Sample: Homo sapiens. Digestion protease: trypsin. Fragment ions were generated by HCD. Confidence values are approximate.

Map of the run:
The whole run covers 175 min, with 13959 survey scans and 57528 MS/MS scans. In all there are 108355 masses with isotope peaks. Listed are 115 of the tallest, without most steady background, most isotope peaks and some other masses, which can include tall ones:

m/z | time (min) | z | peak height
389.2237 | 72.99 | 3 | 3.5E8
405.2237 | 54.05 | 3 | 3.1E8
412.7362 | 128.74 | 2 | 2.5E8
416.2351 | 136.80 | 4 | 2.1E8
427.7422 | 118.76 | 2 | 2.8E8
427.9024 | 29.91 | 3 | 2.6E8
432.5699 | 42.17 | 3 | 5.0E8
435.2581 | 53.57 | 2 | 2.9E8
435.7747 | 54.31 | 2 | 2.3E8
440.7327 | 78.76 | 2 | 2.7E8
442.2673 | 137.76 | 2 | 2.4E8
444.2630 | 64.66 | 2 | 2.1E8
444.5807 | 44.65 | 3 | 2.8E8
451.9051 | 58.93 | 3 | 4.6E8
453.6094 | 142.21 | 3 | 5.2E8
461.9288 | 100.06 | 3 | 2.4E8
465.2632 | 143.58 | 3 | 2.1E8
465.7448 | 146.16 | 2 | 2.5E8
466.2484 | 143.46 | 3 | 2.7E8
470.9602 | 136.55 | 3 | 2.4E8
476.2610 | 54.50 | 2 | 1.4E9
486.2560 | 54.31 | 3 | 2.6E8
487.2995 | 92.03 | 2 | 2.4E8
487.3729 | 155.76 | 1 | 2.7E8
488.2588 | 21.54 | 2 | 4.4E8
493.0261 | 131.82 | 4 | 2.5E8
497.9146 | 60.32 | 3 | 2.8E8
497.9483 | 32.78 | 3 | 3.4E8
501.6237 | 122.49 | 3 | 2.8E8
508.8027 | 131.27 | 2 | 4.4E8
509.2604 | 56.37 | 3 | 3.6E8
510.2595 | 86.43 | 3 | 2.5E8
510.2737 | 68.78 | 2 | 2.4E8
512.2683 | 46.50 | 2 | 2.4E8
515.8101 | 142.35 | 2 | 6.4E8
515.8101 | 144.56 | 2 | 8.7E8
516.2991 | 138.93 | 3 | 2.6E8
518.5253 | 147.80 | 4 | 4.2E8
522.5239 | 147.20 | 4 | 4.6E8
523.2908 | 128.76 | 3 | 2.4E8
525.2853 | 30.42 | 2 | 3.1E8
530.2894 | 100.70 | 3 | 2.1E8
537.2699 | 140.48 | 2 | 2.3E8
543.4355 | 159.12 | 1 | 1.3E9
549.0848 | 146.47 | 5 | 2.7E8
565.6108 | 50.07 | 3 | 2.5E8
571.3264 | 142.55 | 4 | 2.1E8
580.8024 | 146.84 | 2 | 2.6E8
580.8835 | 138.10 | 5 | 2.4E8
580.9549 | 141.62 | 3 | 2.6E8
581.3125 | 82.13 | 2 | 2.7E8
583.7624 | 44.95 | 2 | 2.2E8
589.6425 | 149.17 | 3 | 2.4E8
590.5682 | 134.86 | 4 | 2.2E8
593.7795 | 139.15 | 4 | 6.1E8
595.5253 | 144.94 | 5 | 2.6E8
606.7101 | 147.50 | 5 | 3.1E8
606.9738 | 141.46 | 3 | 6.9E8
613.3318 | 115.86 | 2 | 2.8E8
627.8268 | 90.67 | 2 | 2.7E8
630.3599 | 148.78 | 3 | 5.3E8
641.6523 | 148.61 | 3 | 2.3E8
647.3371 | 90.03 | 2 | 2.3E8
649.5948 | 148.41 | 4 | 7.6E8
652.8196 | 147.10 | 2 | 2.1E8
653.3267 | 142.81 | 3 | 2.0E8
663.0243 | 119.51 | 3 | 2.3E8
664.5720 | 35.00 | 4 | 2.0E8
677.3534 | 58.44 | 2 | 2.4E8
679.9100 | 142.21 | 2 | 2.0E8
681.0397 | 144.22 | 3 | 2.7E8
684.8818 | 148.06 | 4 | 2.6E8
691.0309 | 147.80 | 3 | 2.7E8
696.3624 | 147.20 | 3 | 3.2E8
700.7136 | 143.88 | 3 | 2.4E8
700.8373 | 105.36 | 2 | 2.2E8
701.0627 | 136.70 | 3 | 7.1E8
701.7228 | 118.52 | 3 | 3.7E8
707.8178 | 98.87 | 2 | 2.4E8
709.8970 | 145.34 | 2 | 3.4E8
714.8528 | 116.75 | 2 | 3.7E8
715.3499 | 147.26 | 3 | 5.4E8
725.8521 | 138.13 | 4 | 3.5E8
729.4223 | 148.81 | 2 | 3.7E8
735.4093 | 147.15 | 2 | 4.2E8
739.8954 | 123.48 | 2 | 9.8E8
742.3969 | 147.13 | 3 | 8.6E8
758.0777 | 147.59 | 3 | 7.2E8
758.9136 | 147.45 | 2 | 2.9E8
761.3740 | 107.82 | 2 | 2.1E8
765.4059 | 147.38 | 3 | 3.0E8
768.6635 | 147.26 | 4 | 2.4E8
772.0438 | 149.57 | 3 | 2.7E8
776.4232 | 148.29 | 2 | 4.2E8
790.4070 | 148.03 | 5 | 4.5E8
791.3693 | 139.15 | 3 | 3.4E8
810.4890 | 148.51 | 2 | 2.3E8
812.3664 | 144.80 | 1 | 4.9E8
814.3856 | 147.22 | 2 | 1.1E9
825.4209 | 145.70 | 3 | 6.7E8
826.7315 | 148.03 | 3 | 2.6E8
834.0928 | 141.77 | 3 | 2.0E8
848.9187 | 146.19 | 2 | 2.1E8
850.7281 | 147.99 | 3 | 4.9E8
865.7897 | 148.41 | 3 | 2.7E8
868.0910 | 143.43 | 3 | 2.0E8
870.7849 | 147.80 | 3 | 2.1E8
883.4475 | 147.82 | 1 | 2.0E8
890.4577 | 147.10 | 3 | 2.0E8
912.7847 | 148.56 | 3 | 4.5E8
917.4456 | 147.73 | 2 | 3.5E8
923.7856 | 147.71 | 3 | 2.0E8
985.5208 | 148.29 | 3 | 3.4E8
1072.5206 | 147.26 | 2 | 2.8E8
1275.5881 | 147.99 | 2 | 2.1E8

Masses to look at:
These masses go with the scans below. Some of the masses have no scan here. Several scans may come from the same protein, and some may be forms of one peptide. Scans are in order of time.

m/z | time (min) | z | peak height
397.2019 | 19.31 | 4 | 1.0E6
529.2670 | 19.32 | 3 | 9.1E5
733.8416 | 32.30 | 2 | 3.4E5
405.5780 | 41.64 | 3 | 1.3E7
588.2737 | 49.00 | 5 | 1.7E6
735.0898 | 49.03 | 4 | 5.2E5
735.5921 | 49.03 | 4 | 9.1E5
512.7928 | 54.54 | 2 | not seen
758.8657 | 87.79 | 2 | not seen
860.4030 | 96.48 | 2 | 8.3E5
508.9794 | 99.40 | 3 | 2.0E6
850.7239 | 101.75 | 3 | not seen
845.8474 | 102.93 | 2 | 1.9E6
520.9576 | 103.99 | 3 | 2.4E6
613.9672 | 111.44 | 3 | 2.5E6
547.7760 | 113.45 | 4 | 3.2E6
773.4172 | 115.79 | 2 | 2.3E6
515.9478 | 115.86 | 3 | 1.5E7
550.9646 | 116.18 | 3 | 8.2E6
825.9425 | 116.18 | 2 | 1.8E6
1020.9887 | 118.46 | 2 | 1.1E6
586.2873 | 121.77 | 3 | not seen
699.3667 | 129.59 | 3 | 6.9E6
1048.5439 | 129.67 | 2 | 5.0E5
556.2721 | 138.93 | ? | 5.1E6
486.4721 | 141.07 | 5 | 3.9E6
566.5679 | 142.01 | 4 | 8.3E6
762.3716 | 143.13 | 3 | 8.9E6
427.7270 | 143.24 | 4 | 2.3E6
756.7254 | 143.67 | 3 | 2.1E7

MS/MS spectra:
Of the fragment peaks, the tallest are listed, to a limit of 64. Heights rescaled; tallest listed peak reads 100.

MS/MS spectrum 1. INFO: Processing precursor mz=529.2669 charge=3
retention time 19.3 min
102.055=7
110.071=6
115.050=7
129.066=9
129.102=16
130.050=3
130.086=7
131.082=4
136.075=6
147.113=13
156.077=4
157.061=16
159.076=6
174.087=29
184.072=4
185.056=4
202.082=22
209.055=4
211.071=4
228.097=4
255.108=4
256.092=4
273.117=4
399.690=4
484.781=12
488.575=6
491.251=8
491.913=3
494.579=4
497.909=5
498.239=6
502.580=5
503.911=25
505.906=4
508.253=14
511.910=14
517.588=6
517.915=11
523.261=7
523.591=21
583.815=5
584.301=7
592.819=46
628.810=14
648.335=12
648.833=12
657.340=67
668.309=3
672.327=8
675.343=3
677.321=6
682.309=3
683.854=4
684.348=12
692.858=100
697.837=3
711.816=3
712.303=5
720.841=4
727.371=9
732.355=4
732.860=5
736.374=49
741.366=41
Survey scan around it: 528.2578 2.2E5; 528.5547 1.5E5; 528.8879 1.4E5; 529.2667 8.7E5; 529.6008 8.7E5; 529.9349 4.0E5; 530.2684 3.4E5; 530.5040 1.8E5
Best candidate: NSAESEGMRRAHIK, good, 90%
Peak identities:
y1	147.11
y8++	484.78
y10++	592.82
y11++	657.34
y12++	692.86
y13++	736.37
y13+++	491.25
b2	202.08
b3	273.12
y1-H2O	129.10
y1-NH3	130.09
y10-H2O++	583.82
y10-NH3++	584.30
y11-H2O++	648.34
y12-H2O++	683.85
y12-NH3++	684.35
y13-H2O++	727.37
b2-H2O	184.07
b2-NH3	185.06
b3-H2O	255.11
b3-NH3	256.09
a2	174.09
parent-H2O+++	523.26
parent-NH3+++	523.59
internal SA-CO	131.08
internal SA	159.08
Imm-E	102.06
Imm-H	110.07
y11-H2O++ M+1	648.83

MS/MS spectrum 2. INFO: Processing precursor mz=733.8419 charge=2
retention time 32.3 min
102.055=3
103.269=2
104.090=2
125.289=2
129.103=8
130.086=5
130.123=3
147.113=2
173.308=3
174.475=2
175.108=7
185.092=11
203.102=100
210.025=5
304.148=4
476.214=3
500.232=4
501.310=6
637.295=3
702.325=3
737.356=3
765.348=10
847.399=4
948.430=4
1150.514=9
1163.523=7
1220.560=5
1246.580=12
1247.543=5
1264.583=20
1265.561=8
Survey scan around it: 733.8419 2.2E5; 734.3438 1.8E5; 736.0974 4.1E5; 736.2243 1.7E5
Best candidate: TTNPDVHPTEATPS, fair, 70%
Peak identities:
y3	304.15
y7	702.33
b2	203.10
b7	765.35
b11	1163.52
b12	1264.58
b2-H2O	185.09
b12-NH3	1247.54
a2	175.11
a7	737.36
internal PTEAT	500.23
Imm-E	102.06

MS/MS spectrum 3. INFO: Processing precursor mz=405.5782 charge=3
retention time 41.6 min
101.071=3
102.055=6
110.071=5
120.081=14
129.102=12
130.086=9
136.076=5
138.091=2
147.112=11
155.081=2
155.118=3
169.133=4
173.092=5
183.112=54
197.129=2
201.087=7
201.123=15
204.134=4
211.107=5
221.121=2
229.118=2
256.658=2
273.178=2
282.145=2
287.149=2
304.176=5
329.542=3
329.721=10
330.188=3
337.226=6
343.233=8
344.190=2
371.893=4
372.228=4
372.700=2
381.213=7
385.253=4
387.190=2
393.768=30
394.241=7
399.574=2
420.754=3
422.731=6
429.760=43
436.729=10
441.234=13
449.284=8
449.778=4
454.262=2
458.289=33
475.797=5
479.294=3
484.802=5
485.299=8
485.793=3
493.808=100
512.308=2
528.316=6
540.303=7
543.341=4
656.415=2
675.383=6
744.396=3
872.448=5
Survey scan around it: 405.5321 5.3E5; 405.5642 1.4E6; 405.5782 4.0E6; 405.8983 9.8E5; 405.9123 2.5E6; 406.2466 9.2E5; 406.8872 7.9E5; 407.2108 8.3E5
Best candidate: EVAELTRLRK, firm, 99%
Peak identities:
y1	147.11
y5++	337.23
y6++	393.77
y7++	458.29
y8++	493.81
y8+++	329.54
y9++	543.34
b2	229.12
y1-H2O	129.10
y1-NH3	130.09
y5-NH3	656.42
y6-NH3++	385.25
y7-H2O++	449.28
y7-NH3++	449.78
y8-H2O++	484.80
y8-NH3++	485.30
b2-H2O	211.11
b3-H2O	282.15
a1	102.06
a2	201.12
parent-H2O+++	399.57
internal AE-CO	173.09
internal AE	201.09
Likely also present: FRHVFGQPVK [z=3] - b2 304.18, y3 343.23, b3 441.23, y5 528.32, b4 540.30, y6 675.38, b6 744.40, b7 872.45

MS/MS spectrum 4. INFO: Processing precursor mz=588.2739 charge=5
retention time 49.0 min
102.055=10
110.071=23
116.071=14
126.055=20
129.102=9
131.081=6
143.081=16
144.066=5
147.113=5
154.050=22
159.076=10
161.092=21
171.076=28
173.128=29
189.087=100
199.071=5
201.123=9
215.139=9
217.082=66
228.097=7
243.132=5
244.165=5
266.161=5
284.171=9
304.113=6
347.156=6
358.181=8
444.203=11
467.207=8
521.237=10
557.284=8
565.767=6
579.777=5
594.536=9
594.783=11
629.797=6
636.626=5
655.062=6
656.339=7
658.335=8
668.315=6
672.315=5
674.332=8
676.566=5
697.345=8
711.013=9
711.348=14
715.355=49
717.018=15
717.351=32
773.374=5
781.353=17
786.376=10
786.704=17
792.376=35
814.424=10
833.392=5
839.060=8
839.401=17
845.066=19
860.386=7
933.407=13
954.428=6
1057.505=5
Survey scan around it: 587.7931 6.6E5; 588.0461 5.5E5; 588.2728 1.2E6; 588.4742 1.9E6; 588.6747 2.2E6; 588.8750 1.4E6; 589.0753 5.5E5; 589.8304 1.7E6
Best candidate: SESTGTPGHLRSDTEHSTNEVGTLC(cam)HK, firm, 99%
Peak identities:
y1	147.11
y2	284.17
y3	444.20
y4	557.28
y5	658.34
y6	715.36
y6++	358.18
y7	814.42
y9	1057.51
y10++	579.78
y21+++	792.38
y23+++	845.07
b2	217.08
b3	304.11
y1-H2O	129.10
y2-H2O	266.16
y6-H2O	697.35
b2-H2O	199.07
a2	189.09
internal TG-CO	131.08
internal TG	159.08
internal TL	215.14
internal STGT	347.16
Imm-E	102.06
Imm-H	110.07

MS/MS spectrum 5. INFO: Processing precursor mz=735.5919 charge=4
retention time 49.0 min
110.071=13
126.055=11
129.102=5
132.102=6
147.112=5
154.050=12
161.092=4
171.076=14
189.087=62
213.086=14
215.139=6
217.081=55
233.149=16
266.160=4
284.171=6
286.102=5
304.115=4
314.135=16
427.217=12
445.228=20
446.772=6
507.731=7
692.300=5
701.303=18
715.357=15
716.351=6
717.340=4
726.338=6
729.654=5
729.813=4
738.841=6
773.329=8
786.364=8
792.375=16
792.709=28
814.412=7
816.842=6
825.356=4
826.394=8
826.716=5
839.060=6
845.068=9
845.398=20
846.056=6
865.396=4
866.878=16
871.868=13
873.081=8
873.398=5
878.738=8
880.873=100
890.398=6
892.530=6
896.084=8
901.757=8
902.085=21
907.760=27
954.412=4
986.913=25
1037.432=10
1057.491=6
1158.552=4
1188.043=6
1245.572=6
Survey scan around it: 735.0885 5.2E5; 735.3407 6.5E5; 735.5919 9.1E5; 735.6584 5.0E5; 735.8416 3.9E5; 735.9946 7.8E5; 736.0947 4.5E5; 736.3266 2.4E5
Best candidate: SESTGTPGHLRSDTEHSTNEVGTLC(cam)HK via the M+2 peak, good, 90%
Peak identities:
y1	147.11
y2	284.17
y6	715.36
y7	814.41
y9	1057.49
y10	1158.55
y11	1245.57
y21++	1188.04
y21+++	792.38
y23+++	845.07
y24+++	878.74
y25+++	907.76
b2	217.08
b3	304.12
b17++	890.40
y1-H2O	129.10
y2-H2O	266.16
b3-H2O	286.10
a2	189.09
Imm-H	110.07
y21+++ M+1	792.71
y23+++ M+1	845.40

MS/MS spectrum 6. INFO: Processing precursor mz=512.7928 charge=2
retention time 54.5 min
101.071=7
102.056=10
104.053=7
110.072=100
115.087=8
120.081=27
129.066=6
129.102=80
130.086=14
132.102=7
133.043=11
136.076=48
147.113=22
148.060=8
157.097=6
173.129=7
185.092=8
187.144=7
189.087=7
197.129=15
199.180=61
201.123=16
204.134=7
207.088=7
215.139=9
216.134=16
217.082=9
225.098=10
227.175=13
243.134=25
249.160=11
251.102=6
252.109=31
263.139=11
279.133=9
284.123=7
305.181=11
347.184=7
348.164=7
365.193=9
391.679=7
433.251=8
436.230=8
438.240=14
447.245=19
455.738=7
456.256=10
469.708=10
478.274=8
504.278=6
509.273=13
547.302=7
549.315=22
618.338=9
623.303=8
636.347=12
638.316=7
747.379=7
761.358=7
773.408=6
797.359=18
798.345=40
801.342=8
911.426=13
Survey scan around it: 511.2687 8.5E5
Best candidate: HNLLASKEI, firm, 99%
Peak identities:
y1	132.10
b2	252.11
b3	365.19
b4	478.27
b5	549.32
b6	636.35
b8++	447.25
y2-H2O	243.13
b3-H2O	347.18
b3-NH3	348.16
b6-H2O	618.34
b8-H2O++	438.24
parent-NH3++	504.28
Imm-E	102.06
Imm-H	110.07

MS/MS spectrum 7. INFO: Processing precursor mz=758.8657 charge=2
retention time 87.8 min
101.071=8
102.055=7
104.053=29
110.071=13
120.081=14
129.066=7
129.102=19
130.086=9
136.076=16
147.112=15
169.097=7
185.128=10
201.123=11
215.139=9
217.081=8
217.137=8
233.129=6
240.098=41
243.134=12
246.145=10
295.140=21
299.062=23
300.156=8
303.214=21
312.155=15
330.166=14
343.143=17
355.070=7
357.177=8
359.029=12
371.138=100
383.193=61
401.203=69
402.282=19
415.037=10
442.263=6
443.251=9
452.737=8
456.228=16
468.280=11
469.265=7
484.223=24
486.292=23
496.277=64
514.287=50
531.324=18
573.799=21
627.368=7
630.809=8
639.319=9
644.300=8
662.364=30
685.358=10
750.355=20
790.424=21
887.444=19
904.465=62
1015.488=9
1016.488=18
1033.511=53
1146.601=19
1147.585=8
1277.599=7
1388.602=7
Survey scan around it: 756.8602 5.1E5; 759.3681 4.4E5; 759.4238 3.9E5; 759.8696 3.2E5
Best candidate: (pyro)-QQMLENQMEVRK, firm, 99%
Peak identities:
y1	147.11
y2	303.21
y3	402.28
y4	531.32
y5	662.36
y6	790.42
y7	904.47
y7++	452.74
y8	1033.51
y9	1146.60
y9++	573.80
y10++	639.32
b2	240.10
b3	371.14
b4	484.22
y1-H2O	129.10
y1-NH3	130.09
y7-NH3	887.44
y8-NH3	1016.49
y10-NH3++	630.81
a3	343.14
a4	456.23
parent-NH3++	750.36
internal LE-CO	215.14
internal LE	243.13
internal LEN	357.18
Imm-Q	101.07
Imm-E	102.06
Imm-M	104.05

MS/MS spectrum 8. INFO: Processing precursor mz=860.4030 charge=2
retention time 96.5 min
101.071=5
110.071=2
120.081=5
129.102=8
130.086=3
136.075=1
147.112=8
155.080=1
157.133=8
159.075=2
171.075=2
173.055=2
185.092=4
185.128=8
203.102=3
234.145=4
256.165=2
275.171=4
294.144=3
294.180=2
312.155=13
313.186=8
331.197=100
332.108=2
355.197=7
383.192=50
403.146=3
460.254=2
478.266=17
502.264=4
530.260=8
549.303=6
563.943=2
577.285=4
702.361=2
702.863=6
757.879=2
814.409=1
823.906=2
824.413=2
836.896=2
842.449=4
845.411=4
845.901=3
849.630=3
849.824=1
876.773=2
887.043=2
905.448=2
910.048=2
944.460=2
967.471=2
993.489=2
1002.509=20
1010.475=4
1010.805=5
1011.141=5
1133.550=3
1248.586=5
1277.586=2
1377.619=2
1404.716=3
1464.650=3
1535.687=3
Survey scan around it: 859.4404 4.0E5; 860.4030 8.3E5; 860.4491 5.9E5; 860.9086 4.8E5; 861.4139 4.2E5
Best candidate: AIASEDMPNTLTEAEK, good, 90%
Peak identities:
y1	147.11
y5	577.29
y8	905.45
y9	1002.51
y10	1133.55
y11	1248.59
y12	1377.62
y13	1464.65
y14	1535.69
b2	185.13
b3	256.17
y1-H2O	129.10
y1-NH3	130.09
a2	157.13

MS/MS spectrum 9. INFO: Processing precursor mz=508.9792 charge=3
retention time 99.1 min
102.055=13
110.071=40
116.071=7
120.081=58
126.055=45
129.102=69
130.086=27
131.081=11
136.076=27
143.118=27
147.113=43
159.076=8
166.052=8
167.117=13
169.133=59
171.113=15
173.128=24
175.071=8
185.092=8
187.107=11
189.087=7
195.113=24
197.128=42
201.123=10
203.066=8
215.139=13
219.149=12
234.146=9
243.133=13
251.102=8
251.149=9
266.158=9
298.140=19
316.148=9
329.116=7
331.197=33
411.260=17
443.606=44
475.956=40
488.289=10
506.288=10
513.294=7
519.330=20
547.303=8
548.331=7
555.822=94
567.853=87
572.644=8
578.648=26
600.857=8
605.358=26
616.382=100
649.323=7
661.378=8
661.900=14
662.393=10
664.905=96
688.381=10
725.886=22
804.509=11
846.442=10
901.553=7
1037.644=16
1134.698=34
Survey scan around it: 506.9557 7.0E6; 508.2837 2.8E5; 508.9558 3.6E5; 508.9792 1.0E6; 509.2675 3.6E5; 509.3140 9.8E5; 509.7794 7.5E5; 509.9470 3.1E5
Best candidate: VPPPPPIARAVVPSK, firm, 99%
Peak identities:
y1	147.11
y2	234.15
y3	331.20
y10	1037.64
y10++	519.33
y11	1134.70
y11++	567.85
y12++	616.38
y13++	664.91
y13+++	443.61
y14+++	475.96
b2	197.13
b5	488.29
b11++	548.33
y1-H2O	129.10
y1-NH3	130.09
a2	169.13

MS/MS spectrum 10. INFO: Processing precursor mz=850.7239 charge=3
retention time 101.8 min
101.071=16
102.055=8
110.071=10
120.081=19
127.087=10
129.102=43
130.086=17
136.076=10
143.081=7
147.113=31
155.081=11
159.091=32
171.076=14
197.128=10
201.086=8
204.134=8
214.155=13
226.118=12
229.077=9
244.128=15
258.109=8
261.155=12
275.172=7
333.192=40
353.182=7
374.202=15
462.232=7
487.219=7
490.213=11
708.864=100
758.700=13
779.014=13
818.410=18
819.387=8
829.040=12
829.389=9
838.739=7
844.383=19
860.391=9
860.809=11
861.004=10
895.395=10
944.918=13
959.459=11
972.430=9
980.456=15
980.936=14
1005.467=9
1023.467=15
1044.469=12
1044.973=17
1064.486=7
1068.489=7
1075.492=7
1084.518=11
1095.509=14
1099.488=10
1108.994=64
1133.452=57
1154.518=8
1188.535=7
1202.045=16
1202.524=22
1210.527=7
Best candidate: C(cam)DETQREVDTREAQAVAQEWK via the M+1 peak, good, 90%
Peak identities:
y1	147.11
y2	333.19
y3	462.23
y12++	708.86
b9	1133.45
b15++	895.40
b16++	944.92
b17++	980.46
b18++	1044.47
b19++	1108.99
b20++	1202.05
y1-H2O	129.10
y1-NH3	130.09
parent-H2O+++	844.38
internal EA	201.09
internal QE	258.11
Imm-Q	101.07
Imm-E	102.06
Imm-W	159.09
b18++ M+1	1044.97

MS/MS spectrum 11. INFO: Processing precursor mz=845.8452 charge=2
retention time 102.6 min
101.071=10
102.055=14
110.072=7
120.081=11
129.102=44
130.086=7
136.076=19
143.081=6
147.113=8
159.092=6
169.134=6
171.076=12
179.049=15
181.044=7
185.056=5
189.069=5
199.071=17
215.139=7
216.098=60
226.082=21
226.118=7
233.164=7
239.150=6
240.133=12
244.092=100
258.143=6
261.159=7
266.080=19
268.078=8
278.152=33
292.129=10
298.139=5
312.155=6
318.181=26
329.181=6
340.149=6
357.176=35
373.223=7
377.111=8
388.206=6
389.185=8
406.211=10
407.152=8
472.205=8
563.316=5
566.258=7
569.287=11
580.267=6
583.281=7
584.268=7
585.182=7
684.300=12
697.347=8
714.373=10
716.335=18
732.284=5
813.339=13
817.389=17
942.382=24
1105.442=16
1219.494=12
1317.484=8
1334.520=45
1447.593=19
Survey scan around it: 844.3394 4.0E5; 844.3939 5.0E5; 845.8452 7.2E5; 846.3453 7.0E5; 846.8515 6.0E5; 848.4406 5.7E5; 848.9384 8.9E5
Best candidate: NEIDNYEEDYQKM, firm, 99%
Peak identities:
y2	278.15
y3	406.21
y5	684.30
y6	813.34
y7	942.38
y8	1105.44
y9	1219.49
y10	1334.52
y11	1447.59
b2	244.09
b3	357.18
b4	472.21
y3-NH3	389.19
y10-NH3	1317.48
b2-H2O	226.08
b3-NH3	340.15
b6-NH3	732.28
a2	216.10
a3	329.18
internal YQ	292.13
internal NYE	407.15
Imm-Q	101.07
Imm-E	102.06
Imm-Y	136.08

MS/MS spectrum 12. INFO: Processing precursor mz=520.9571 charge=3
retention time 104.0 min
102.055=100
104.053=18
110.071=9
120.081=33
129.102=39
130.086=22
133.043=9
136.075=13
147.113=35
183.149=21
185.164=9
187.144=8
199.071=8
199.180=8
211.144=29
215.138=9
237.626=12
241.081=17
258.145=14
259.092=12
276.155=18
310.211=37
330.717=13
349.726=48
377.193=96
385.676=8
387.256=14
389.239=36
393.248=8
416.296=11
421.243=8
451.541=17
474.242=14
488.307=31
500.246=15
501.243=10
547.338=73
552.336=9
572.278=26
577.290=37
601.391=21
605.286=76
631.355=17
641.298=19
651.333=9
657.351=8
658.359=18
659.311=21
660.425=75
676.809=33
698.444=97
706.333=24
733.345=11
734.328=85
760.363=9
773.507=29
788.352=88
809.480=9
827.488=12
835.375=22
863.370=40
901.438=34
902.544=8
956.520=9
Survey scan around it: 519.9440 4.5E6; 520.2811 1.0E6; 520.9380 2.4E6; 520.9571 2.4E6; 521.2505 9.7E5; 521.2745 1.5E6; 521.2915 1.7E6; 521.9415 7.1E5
Best candidate: NRETASELLMRLK, firm, 99%
Peak identities:
y1	147.11
y3	416.30
y4	547.34
y5	660.43
y5++	330.72
y6	773.51
y6++	387.26
y7	902.54
b4	501.24
b5	572.28
b6	659.31
b7	788.35
b8	901.44
b11++	651.33
y1-H2O	129.10
y1-NH3	130.09
b6-H2O	641.30
b7-H2O++	385.68
a7	760.36
Imm-E	102.06
Imm-M	104.05
Likely also present: RYGPMEEPLVIEK [z=3] - y2 276.16, b3 377.19, y3 389.24, b4 474.24, y4 488.31, y5 601.39, b5 605.29, y6 698.44, b6 734.33, y7 827.49, b7 863.37

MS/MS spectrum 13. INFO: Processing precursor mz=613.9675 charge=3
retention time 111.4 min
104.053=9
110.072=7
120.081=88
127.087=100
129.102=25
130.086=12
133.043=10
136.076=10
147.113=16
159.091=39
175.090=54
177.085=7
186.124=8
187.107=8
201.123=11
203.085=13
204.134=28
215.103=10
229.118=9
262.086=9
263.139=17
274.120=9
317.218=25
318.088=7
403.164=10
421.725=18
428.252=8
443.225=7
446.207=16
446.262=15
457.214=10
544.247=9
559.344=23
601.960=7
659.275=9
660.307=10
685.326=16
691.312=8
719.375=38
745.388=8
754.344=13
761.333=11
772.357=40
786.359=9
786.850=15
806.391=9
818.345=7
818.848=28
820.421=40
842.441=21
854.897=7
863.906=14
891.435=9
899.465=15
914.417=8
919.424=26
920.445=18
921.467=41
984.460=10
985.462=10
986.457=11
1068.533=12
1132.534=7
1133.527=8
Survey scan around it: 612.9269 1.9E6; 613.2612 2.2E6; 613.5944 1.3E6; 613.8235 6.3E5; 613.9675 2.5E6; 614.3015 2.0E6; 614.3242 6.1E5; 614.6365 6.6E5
Best candidate: IDARNDSFTTC(cam)IELGK, firm, 99%
Peak identities:
y1	147.11
y2	204.13
y3	317.22
y4	446.26
y5	559.34
y6	719.38
y7	820.42
y8	921.47
y9	1068.53
y14++	806.39
y15++	863.91
b2	229.12
b6	685.33
b7	772.36
b8	919.42
y1-H2O	129.10
y1-NH3	130.09
y2-H2O	186.12
y2-NH3	187.11
y4-H2O	428.25
y15-H2O++	854.90
b7-H2O	754.34
a2	201.12
a8	891.44
parent++	920.45
internal TC(cam)	262.09
internal C(cam)I	274.12
internal C(cam)IE	403.16
internal DARN	457.21
Imm-F	120.08
Imm-C(cam)	133.04

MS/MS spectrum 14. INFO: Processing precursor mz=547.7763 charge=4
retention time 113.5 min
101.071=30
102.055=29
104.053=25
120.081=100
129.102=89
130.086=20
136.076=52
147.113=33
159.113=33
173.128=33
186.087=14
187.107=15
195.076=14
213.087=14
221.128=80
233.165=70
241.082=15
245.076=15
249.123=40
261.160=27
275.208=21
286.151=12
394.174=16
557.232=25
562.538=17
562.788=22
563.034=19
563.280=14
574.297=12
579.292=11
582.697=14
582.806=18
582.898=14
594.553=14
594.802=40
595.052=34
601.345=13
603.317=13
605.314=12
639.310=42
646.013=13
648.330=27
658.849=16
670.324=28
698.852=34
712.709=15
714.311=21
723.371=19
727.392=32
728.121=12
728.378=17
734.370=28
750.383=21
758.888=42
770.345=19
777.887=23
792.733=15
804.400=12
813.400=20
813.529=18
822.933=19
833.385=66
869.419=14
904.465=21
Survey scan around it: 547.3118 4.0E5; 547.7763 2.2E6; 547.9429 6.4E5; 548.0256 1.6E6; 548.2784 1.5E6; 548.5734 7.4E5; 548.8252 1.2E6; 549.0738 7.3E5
Best candidate: TFVSQASATMQQYAQRDKK, firm, 99%
Peak identities:
y1	147.11
y2	275.21
y9++	582.81
y10++	648.33
y11++	698.85
y12++	734.37
y13++	777.89
y14++	813.40
b2	249.12
b5	563.28
y1-H2O	129.10
y1-NH3	130.09
y3-NH3++	187.11
y9-NH3++	574.30
y14-H2O++	804.40
a2	221.13
Imm-Q	101.07
Imm-M	104.05
Imm-F	120.08
Imm-Y	136.08

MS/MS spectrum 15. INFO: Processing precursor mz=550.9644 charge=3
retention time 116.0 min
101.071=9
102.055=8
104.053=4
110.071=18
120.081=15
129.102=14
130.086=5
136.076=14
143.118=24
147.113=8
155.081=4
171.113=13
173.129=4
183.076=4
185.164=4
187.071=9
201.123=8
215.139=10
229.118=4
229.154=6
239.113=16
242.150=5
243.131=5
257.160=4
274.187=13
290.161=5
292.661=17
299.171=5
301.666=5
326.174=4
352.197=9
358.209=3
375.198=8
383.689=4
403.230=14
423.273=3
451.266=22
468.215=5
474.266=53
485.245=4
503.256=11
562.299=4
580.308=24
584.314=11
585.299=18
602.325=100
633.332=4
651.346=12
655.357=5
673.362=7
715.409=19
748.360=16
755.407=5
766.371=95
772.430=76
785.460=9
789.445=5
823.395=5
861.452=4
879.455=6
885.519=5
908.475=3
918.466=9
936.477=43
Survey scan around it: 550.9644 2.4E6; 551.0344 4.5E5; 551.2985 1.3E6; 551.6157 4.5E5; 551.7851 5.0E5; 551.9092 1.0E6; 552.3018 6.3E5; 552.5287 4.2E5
Best candidate: HTLVEADIGIQAERV, firm, 99%
Peak identities:
y2	274.19
y3	403.23
y4	474.27
y5	602.33
y5++	301.67
y6	715.41
y6++	358.21
y7	772.43
y8	885.52
b2	239.11
b3	352.20
b4	451.27
b5	580.31
b6	651.35
b6++	326.17
b7	766.37
b7++	383.69
b8	879.46
b9	936.48
y2-NH3	257.16
y5-H2O	584.31
y5-NH3	585.30
y5-H2O++	292.66
y7-NH3	755.41
b5-H2O	562.30
b6-H2O	633.33
b7-H2O	748.36
b8-H2O	861.45
b9-H2O	918.47
a4	423.27
internal IG-CO	143.12
internal IG	171.11
internal AD	187.07
internal VE-CO	201.12
internal TL	215.14
internal VE	229.12
internal IQ	242.15
internal GIQ	299.17
internal QAER	485.25
Imm-Q	101.07
Imm-E	102.06
Imm-H	110.07

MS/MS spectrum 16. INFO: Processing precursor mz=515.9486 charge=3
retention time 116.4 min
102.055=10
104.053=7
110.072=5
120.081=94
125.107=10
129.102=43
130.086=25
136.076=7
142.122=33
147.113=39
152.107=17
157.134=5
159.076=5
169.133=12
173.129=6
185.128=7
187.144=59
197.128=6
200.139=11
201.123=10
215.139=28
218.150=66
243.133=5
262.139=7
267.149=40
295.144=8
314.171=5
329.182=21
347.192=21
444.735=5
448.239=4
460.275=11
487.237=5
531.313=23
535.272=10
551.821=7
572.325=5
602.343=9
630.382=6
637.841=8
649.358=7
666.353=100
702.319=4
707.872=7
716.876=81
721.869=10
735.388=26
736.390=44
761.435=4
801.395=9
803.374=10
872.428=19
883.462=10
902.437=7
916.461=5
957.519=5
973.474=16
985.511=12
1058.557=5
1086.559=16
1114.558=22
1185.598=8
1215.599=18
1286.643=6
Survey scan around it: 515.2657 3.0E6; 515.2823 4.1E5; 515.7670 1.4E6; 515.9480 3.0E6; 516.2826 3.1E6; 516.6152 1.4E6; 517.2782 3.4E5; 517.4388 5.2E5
Best candidate: LTGMERDLVAIEAK, firm, 99%
Peak identities:
y1	147.11
y2	218.15
y3	347.19
y4	460.28
y5	531.31
y6	630.38
y10++	572.33
y11++	637.84
y12++	666.35
y13++	716.88
b2	215.14
b7	803.37
b8	916.46
b10	1086.56
y1-H2O	129.10
y1-NH3	130.09
y2-H2O	200.14
y2-NH3	201.12
y3-H2O	329.18
y13-H2O++	707.87
b2-H2O	197.13
b10-NH3++	535.27
a2	187.14
internal AI-CO	157.13
internal TG	159.08
internal AI	185.13
internal IE	243.13
internal AIE	314.17
Imm-E	102.06
Imm-M	104.05

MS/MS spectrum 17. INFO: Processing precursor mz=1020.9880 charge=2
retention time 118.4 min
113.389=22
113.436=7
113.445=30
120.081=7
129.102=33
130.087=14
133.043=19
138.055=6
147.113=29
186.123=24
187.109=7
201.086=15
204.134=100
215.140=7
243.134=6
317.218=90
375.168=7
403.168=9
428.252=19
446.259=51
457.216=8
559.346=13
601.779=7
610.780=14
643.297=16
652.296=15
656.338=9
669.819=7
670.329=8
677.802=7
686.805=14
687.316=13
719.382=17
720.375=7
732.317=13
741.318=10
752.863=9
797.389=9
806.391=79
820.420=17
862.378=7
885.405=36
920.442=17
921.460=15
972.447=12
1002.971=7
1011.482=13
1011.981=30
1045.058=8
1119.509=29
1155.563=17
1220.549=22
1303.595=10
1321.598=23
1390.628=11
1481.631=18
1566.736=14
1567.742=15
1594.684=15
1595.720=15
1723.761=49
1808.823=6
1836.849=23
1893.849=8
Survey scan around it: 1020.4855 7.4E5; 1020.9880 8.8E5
Best candidate: AEIDARNDSFTTC(cam)IELGK via the M+1 peak, firm, 99%
Peak identities:
y1	147.11
y2	204.13
y3	317.22
y4	446.26
y5	559.35
y6	719.38
y7	820.42
y8	921.46
y10	1155.56
y14++	806.39
y16++	920.44
b2	201.09
b6	656.34
b8	885.41
b9	972.45
b10	1119.51
b11	1220.55
b11++	610.78
b12	1321.60
b13	1481.63
b13++	741.32
b15	1723.76
b15++	862.38
b16	1836.85
b17	1893.85
y1-H2O	129.10
y1-NH3	130.09
y2-H2O	186.12
y2-NH3	187.11
y4-H2O	428.25
y14-H2O++	797.39
b11-H2O++	601.78
b12-H2O	1303.60
b12-H2O++	652.30
b13-H2O++	732.32
parent-H2O++	1011.48
parent-NH3++	1011.98
internal EI-CO	215.14
internal EI	243.13
internal TC(cam)I	375.17
internal DARN	457.22
Imm-F	120.08
Imm-C(cam)	133.04

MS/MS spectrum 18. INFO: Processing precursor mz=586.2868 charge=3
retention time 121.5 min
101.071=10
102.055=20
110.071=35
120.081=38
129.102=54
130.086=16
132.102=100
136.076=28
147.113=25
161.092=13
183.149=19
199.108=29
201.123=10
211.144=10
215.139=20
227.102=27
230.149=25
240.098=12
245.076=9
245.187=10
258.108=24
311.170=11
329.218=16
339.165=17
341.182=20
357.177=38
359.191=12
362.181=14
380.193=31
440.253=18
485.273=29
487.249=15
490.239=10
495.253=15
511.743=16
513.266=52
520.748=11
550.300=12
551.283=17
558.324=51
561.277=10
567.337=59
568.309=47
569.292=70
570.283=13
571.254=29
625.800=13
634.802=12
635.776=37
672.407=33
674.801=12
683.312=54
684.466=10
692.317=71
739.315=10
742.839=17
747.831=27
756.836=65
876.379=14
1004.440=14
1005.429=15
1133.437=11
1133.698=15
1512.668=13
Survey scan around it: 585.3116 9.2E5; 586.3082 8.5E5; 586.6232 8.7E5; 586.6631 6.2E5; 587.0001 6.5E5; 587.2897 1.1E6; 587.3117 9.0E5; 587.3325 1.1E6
Best candidate: EIHQFNRDVEDEIL, firm, 99%
Peak identities:
y1	132.10
y2	245.19
b3	380.19
b8++	520.75
b9++	570.28
b10++	634.80
b11++	692.32
b12	1512.67
b12++	756.84
b3-H2O	362.18
b4-H2O	490.24
b8-H2O++	511.74
b9-H2O++	561.28
b10-H2O++	625.80
b11-H2O++	683.31
b12-H2O++	747.83
a1	102.06
a2	215.14
Imm-Q	101.07
Imm-H	110.07
Imm-F	120.08

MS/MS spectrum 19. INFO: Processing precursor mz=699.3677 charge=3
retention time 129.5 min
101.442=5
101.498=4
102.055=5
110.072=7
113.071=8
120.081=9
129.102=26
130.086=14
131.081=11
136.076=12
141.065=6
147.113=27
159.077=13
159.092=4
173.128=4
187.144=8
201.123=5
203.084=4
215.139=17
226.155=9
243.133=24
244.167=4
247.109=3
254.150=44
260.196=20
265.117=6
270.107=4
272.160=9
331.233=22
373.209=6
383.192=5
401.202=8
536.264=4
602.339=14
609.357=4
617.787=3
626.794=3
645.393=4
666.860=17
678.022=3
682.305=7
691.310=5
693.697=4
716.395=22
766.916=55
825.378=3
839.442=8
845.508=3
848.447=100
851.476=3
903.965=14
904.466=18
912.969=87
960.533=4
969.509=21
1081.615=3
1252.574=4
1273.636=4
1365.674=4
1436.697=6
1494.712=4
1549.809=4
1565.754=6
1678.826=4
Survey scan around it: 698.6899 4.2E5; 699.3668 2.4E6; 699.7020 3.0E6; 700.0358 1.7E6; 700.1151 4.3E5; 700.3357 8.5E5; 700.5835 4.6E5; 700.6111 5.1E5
Best candidate: GTIEYTVESRDSLNSIALK, firm, 99%
Peak identities:
y1	147.11
y2	260.20
y3	331.23
y6	645.39
y8	845.51
y9	960.53
y11++	602.34
y12++	666.86
y13++	716.40
y14++	766.92
y15++	848.45
y16++	912.97
y17++	969.51
b2	159.08
b3	272.16
b4	401.20
b14	1565.75
y1-H2O	129.10
y1-NH3	130.09
y15-H2O++	839.44
y16-H2O++	903.97
b2-H2O	141.07
b3-H2O	254.15
b4-H2O	383.19
b11-NH3++	617.79
a2	131.08
a3	244.17
a4	373.21
parent-NH3+++	693.70
internal TV-CO	173.13
internal TI-CO	187.14
internal TV	201.12
internal TI	215.14
internal IE	243.13
internal YT-H2O	247.11
internal YT	265.12
Imm-E	102.06
Imm-Y	136.08
y16-H2O++ M+1	904.47

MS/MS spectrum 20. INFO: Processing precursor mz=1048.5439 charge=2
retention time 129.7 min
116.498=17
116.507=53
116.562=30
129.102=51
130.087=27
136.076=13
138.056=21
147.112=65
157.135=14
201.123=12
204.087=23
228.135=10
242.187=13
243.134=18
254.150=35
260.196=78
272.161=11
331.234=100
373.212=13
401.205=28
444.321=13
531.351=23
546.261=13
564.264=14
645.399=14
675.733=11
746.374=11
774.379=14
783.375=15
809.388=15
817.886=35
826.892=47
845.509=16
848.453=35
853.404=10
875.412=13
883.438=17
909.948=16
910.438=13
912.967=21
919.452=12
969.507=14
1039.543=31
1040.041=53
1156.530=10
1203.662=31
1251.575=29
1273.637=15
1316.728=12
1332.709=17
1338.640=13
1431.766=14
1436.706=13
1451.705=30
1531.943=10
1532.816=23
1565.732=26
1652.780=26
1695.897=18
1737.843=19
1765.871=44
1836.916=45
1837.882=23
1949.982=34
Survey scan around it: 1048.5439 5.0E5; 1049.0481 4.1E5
The same neutral mass as scan 19, at another charge and at about the same time. Shared peaks include that scan's y1, y2, y3, y6, y8, y15++, y16++ and y17++.
Best candidate: GTIEYTVESRDSLNSIALK, firm, 99%
Peak identities:
y1	147.11
y2	260.20
y3	331.23
y4	444.32
y5	531.35
y6	645.40
y8	845.51
y11	1203.66
y12	1332.71
y13	1431.77
y14	1532.82
y15	1695.90
y15++	848.45
y16++	912.97
y17++	969.51
b3	272.16
b4	401.21
b5	564.26
b11	1251.58
b12	1338.64
b13	1451.71
b14	1565.73
b14++	783.38
b15	1652.78
b15++	826.89
b16	1765.87
b16++	883.44
b17	1836.92
b18	1949.98
y1-H2O	129.10
y1-NH3	130.09
y2-H2O	242.19
b3-H2O	254.15
b5-H2O	546.26
b7-H2O	746.37
b8-H2O	875.41
b14-H2O++	774.38
b15-H2O++	817.89
b17-H2O++	909.95
b17-NH3++	910.44
parent-H2O++	1039.54
parent-NH3++	1040.04
internal TV	201.12
internal LN	228.14
internal IE	243.13
Imm-Y	136.08

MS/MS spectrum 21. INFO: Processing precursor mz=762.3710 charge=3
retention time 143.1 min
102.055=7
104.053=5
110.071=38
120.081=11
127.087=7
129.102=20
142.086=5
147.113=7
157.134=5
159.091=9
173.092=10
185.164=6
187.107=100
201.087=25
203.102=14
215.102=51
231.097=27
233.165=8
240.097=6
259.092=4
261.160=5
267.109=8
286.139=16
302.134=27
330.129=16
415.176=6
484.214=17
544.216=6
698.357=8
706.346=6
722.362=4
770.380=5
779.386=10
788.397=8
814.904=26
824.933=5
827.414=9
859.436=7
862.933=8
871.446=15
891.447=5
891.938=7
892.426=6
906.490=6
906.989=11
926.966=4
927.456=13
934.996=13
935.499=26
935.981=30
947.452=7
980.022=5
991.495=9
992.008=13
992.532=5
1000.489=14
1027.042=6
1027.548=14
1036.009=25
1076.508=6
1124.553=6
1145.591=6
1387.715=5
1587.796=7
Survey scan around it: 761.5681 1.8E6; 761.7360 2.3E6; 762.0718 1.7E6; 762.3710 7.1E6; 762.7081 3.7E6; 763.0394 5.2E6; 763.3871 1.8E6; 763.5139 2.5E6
Best candidate: DVAEEIANYRPTLDTLHEQA, firm, 99%
Peak identities:
y4	484.21
y10	1124.55
y12++	722.36
y13++	779.39
y14++	814.90
y15++	871.45
y17++	1000.49
y18++	1036.01
b2	215.10
b3	286.14
b4	415.18
y2-NH3	201.09
y3-NH3	330.13
y13-H2O++	770.38
y15-NH3++	862.93
y16-H2O++	926.97
y16-NH3++	927.46
y17-H2O++	991.50
a2	187.11
internal EE-CO	231.10
internal EE	259.09
internal HE	267.11
Imm-E	102.06
Imm-H	110.07

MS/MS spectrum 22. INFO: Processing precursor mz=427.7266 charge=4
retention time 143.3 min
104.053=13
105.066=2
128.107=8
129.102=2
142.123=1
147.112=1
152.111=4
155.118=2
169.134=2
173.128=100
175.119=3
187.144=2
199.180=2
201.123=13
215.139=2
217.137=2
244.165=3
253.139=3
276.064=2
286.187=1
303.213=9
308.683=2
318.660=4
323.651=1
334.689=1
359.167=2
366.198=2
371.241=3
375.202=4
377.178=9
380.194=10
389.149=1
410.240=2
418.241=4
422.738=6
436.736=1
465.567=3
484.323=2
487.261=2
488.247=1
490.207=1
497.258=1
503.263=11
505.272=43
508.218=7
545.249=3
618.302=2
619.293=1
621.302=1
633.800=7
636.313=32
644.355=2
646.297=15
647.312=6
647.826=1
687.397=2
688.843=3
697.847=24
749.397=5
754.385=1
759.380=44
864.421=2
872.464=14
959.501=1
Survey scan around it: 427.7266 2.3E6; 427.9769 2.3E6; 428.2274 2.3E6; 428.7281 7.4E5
Best candidate: SIITRIC(cam)DLMSDRK, firm, 99%
Peak identities:
y1	147.11
y2	303.21
y2++	152.11
y3	418.24
y4	505.27
y4++	253.14
y5	636.31
y5++	318.66
y6	749.40
y6++	375.20
y7	864.42
y11++	697.85
y11+++	465.57
y12++	754.39
y12+++	503.26
b2	201.12
b7++	422.74
b8	959.50
y1-H2O	129.10
y4-H2O	487.26
y4-NH3	488.25
y5-H2O	618.30
y6-H2O++	366.20
y11-H2O++	688.84
a2	173.13
internal IT-CO	187.14
internal IT	215.14
internal C(cam)D	276.06
internal SDR	359.17
internal ITR	371.24
internal IC(cam)D	389.15
internal IITR	484.32
internal MSDR	490.21
internal RIC(cam)D	545.25
Imm-M	104.05

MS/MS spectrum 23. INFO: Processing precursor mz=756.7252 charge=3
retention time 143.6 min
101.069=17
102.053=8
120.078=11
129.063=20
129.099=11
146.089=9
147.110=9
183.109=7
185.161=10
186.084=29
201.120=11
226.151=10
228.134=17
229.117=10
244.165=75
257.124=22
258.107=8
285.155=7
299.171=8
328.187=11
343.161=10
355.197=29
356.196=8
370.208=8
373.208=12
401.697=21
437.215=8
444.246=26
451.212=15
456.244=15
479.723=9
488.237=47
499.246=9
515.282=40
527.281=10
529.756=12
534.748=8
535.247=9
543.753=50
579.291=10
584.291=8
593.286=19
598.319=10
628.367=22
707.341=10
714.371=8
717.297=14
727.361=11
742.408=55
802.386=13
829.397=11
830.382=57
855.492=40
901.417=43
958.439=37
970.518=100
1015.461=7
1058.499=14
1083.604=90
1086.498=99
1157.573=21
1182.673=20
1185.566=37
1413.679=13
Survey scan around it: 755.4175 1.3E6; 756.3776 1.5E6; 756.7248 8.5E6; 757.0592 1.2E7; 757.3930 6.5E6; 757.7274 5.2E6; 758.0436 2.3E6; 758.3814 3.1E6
Best candidate: AGEDGRMIAGQVLDINLAAEPK, firm, 99%
Peak identities:
y2	244.17
y3	373.21
y4	444.25
y5	515.28
y6	628.37
y7	742.41
y8	855.49
y9	970.52
y10	1083.60
y11	1182.67
b3	258.11
b7	717.30
b8	830.38
b9	901.42
b9++	451.21
b10	958.44
b10++	479.72
b11	1086.50
b11++	543.75
b12	1185.57
b12++	593.29
b14	1413.68
b14++	707.34
y3-H2O	355.20
b11-H2O++	534.75
a8	802.39
a11	1058.50
a12	1157.57
internal QV	228.13
internal LD	229.12
internal AGQ	257.12
internal GQV	285.16
internal NLA	299.17
internal VLD	328.19
internal DIN	343.16
internal IAGQ	370.21
internal QVLD	456.24
b11-H2O++ M+1	535.25

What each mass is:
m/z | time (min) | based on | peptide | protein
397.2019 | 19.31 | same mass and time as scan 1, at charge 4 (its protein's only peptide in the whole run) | NSAESEGMRRAHIK | XPNPEP1 (rests on one peptide)
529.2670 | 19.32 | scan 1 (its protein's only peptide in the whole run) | NSAESEGMRRAHIK | XPNPEP1 (rests on one peptide)
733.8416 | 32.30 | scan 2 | TTNPDVHPTEATPS (uncertain) | OXR1, if the peptide is right
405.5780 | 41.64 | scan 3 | EVAELTRLRK | SPTBN1
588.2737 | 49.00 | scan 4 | SESTGTPGHLRSDTEHSTNEVGTLC(cam)HK | OXR1
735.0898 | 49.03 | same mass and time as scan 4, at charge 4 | SESTGTPGHLRSDTEHSTNEVGTLC(cam)HK | OXR1
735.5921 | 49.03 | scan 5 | SESTGTPGHLRSDTEHSTNEVGTLC(cam)HK via the M+2 peak | OXR1
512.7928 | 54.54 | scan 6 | HNLLASKEI | SPTBN1
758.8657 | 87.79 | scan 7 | (pyro)-QQMLENQMEVRK | SPTBN1
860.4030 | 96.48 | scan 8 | AIASEDMPNTLTEAEK | SPTBN1
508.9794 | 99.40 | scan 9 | VPPPPPIARAVVPSK | HNRNPC
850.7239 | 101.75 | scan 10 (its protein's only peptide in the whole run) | C(cam)DETQREVDTREAQAVAQEWK via the M+1 peak | DIRAS1 (rests on one peptide)
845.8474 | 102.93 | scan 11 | NEIDNYEEDYQKM | SPTBN1
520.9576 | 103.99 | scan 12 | NRETASELLMRLK | SPTBN1
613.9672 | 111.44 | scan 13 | IDARNDSFTTC(cam)IELGK | SPTBN1
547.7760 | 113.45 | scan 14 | TFVSQASATMQQYAQRDKK | OXR1
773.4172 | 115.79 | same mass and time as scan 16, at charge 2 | LTGMERDLVAIEAK | SPTBN1
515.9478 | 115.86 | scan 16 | LTGMERDLVAIEAK | SPTBN1
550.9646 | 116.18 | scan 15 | HTLVEADIGIQAERV | SPTBN1
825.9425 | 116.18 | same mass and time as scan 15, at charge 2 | HTLVEADIGIQAERV | SPTBN1
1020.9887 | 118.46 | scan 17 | AEIDARNDSFTTC(cam)IELGK via the M+1 peak | SPTBN1
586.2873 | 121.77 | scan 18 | EIHQFNRDVEDEIL | SPTBN1
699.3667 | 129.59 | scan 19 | GTIEYTVESRDSLNSIALK | OXR1
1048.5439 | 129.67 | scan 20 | GTIEYTVESRDSLNSIALK | OXR1
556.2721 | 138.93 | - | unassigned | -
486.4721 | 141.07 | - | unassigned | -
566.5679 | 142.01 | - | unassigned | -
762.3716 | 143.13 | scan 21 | DVAEEIANYRPTLDTLHEQA | SPTBN1
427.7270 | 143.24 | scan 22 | SIITRIC(cam)DLMSDRK | GRIN2B
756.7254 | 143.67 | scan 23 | AGEDGRMIAGQVLDINLAAEPK | HNRNPC

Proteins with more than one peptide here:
- Scans 3, 6, 7, 8, 11, 12, 13, 15, 16, 17, 18 and 21: 12 peptides of Spectrin beta chain, non-erythrocytic 1 (SPTBN1, Q01082). These scans cover residues 570-584, 788-807, 833-842, 998-1011, 1084-1099, 1109-1121, 1260-1272, 1422-1433, 1479-1499 and 1958-1975 of its 2364 residues.
- Scans 4, 5, 14, 19 and 20: 3 peptides of Oxidation resistance protein 1 (OXR1, Q8N573). These scans cover residues 97-115, 386-412 and 570-588 of its 874 residues. Scan 2 may belong here too.
- Scans 9 and 23: 2 peptides of Heterogeneous nuclear ribonucleoproteins C1/C2 (HNRNPC, P07910). These scans cover residues 68-89 and 143-157 of its 306 residues.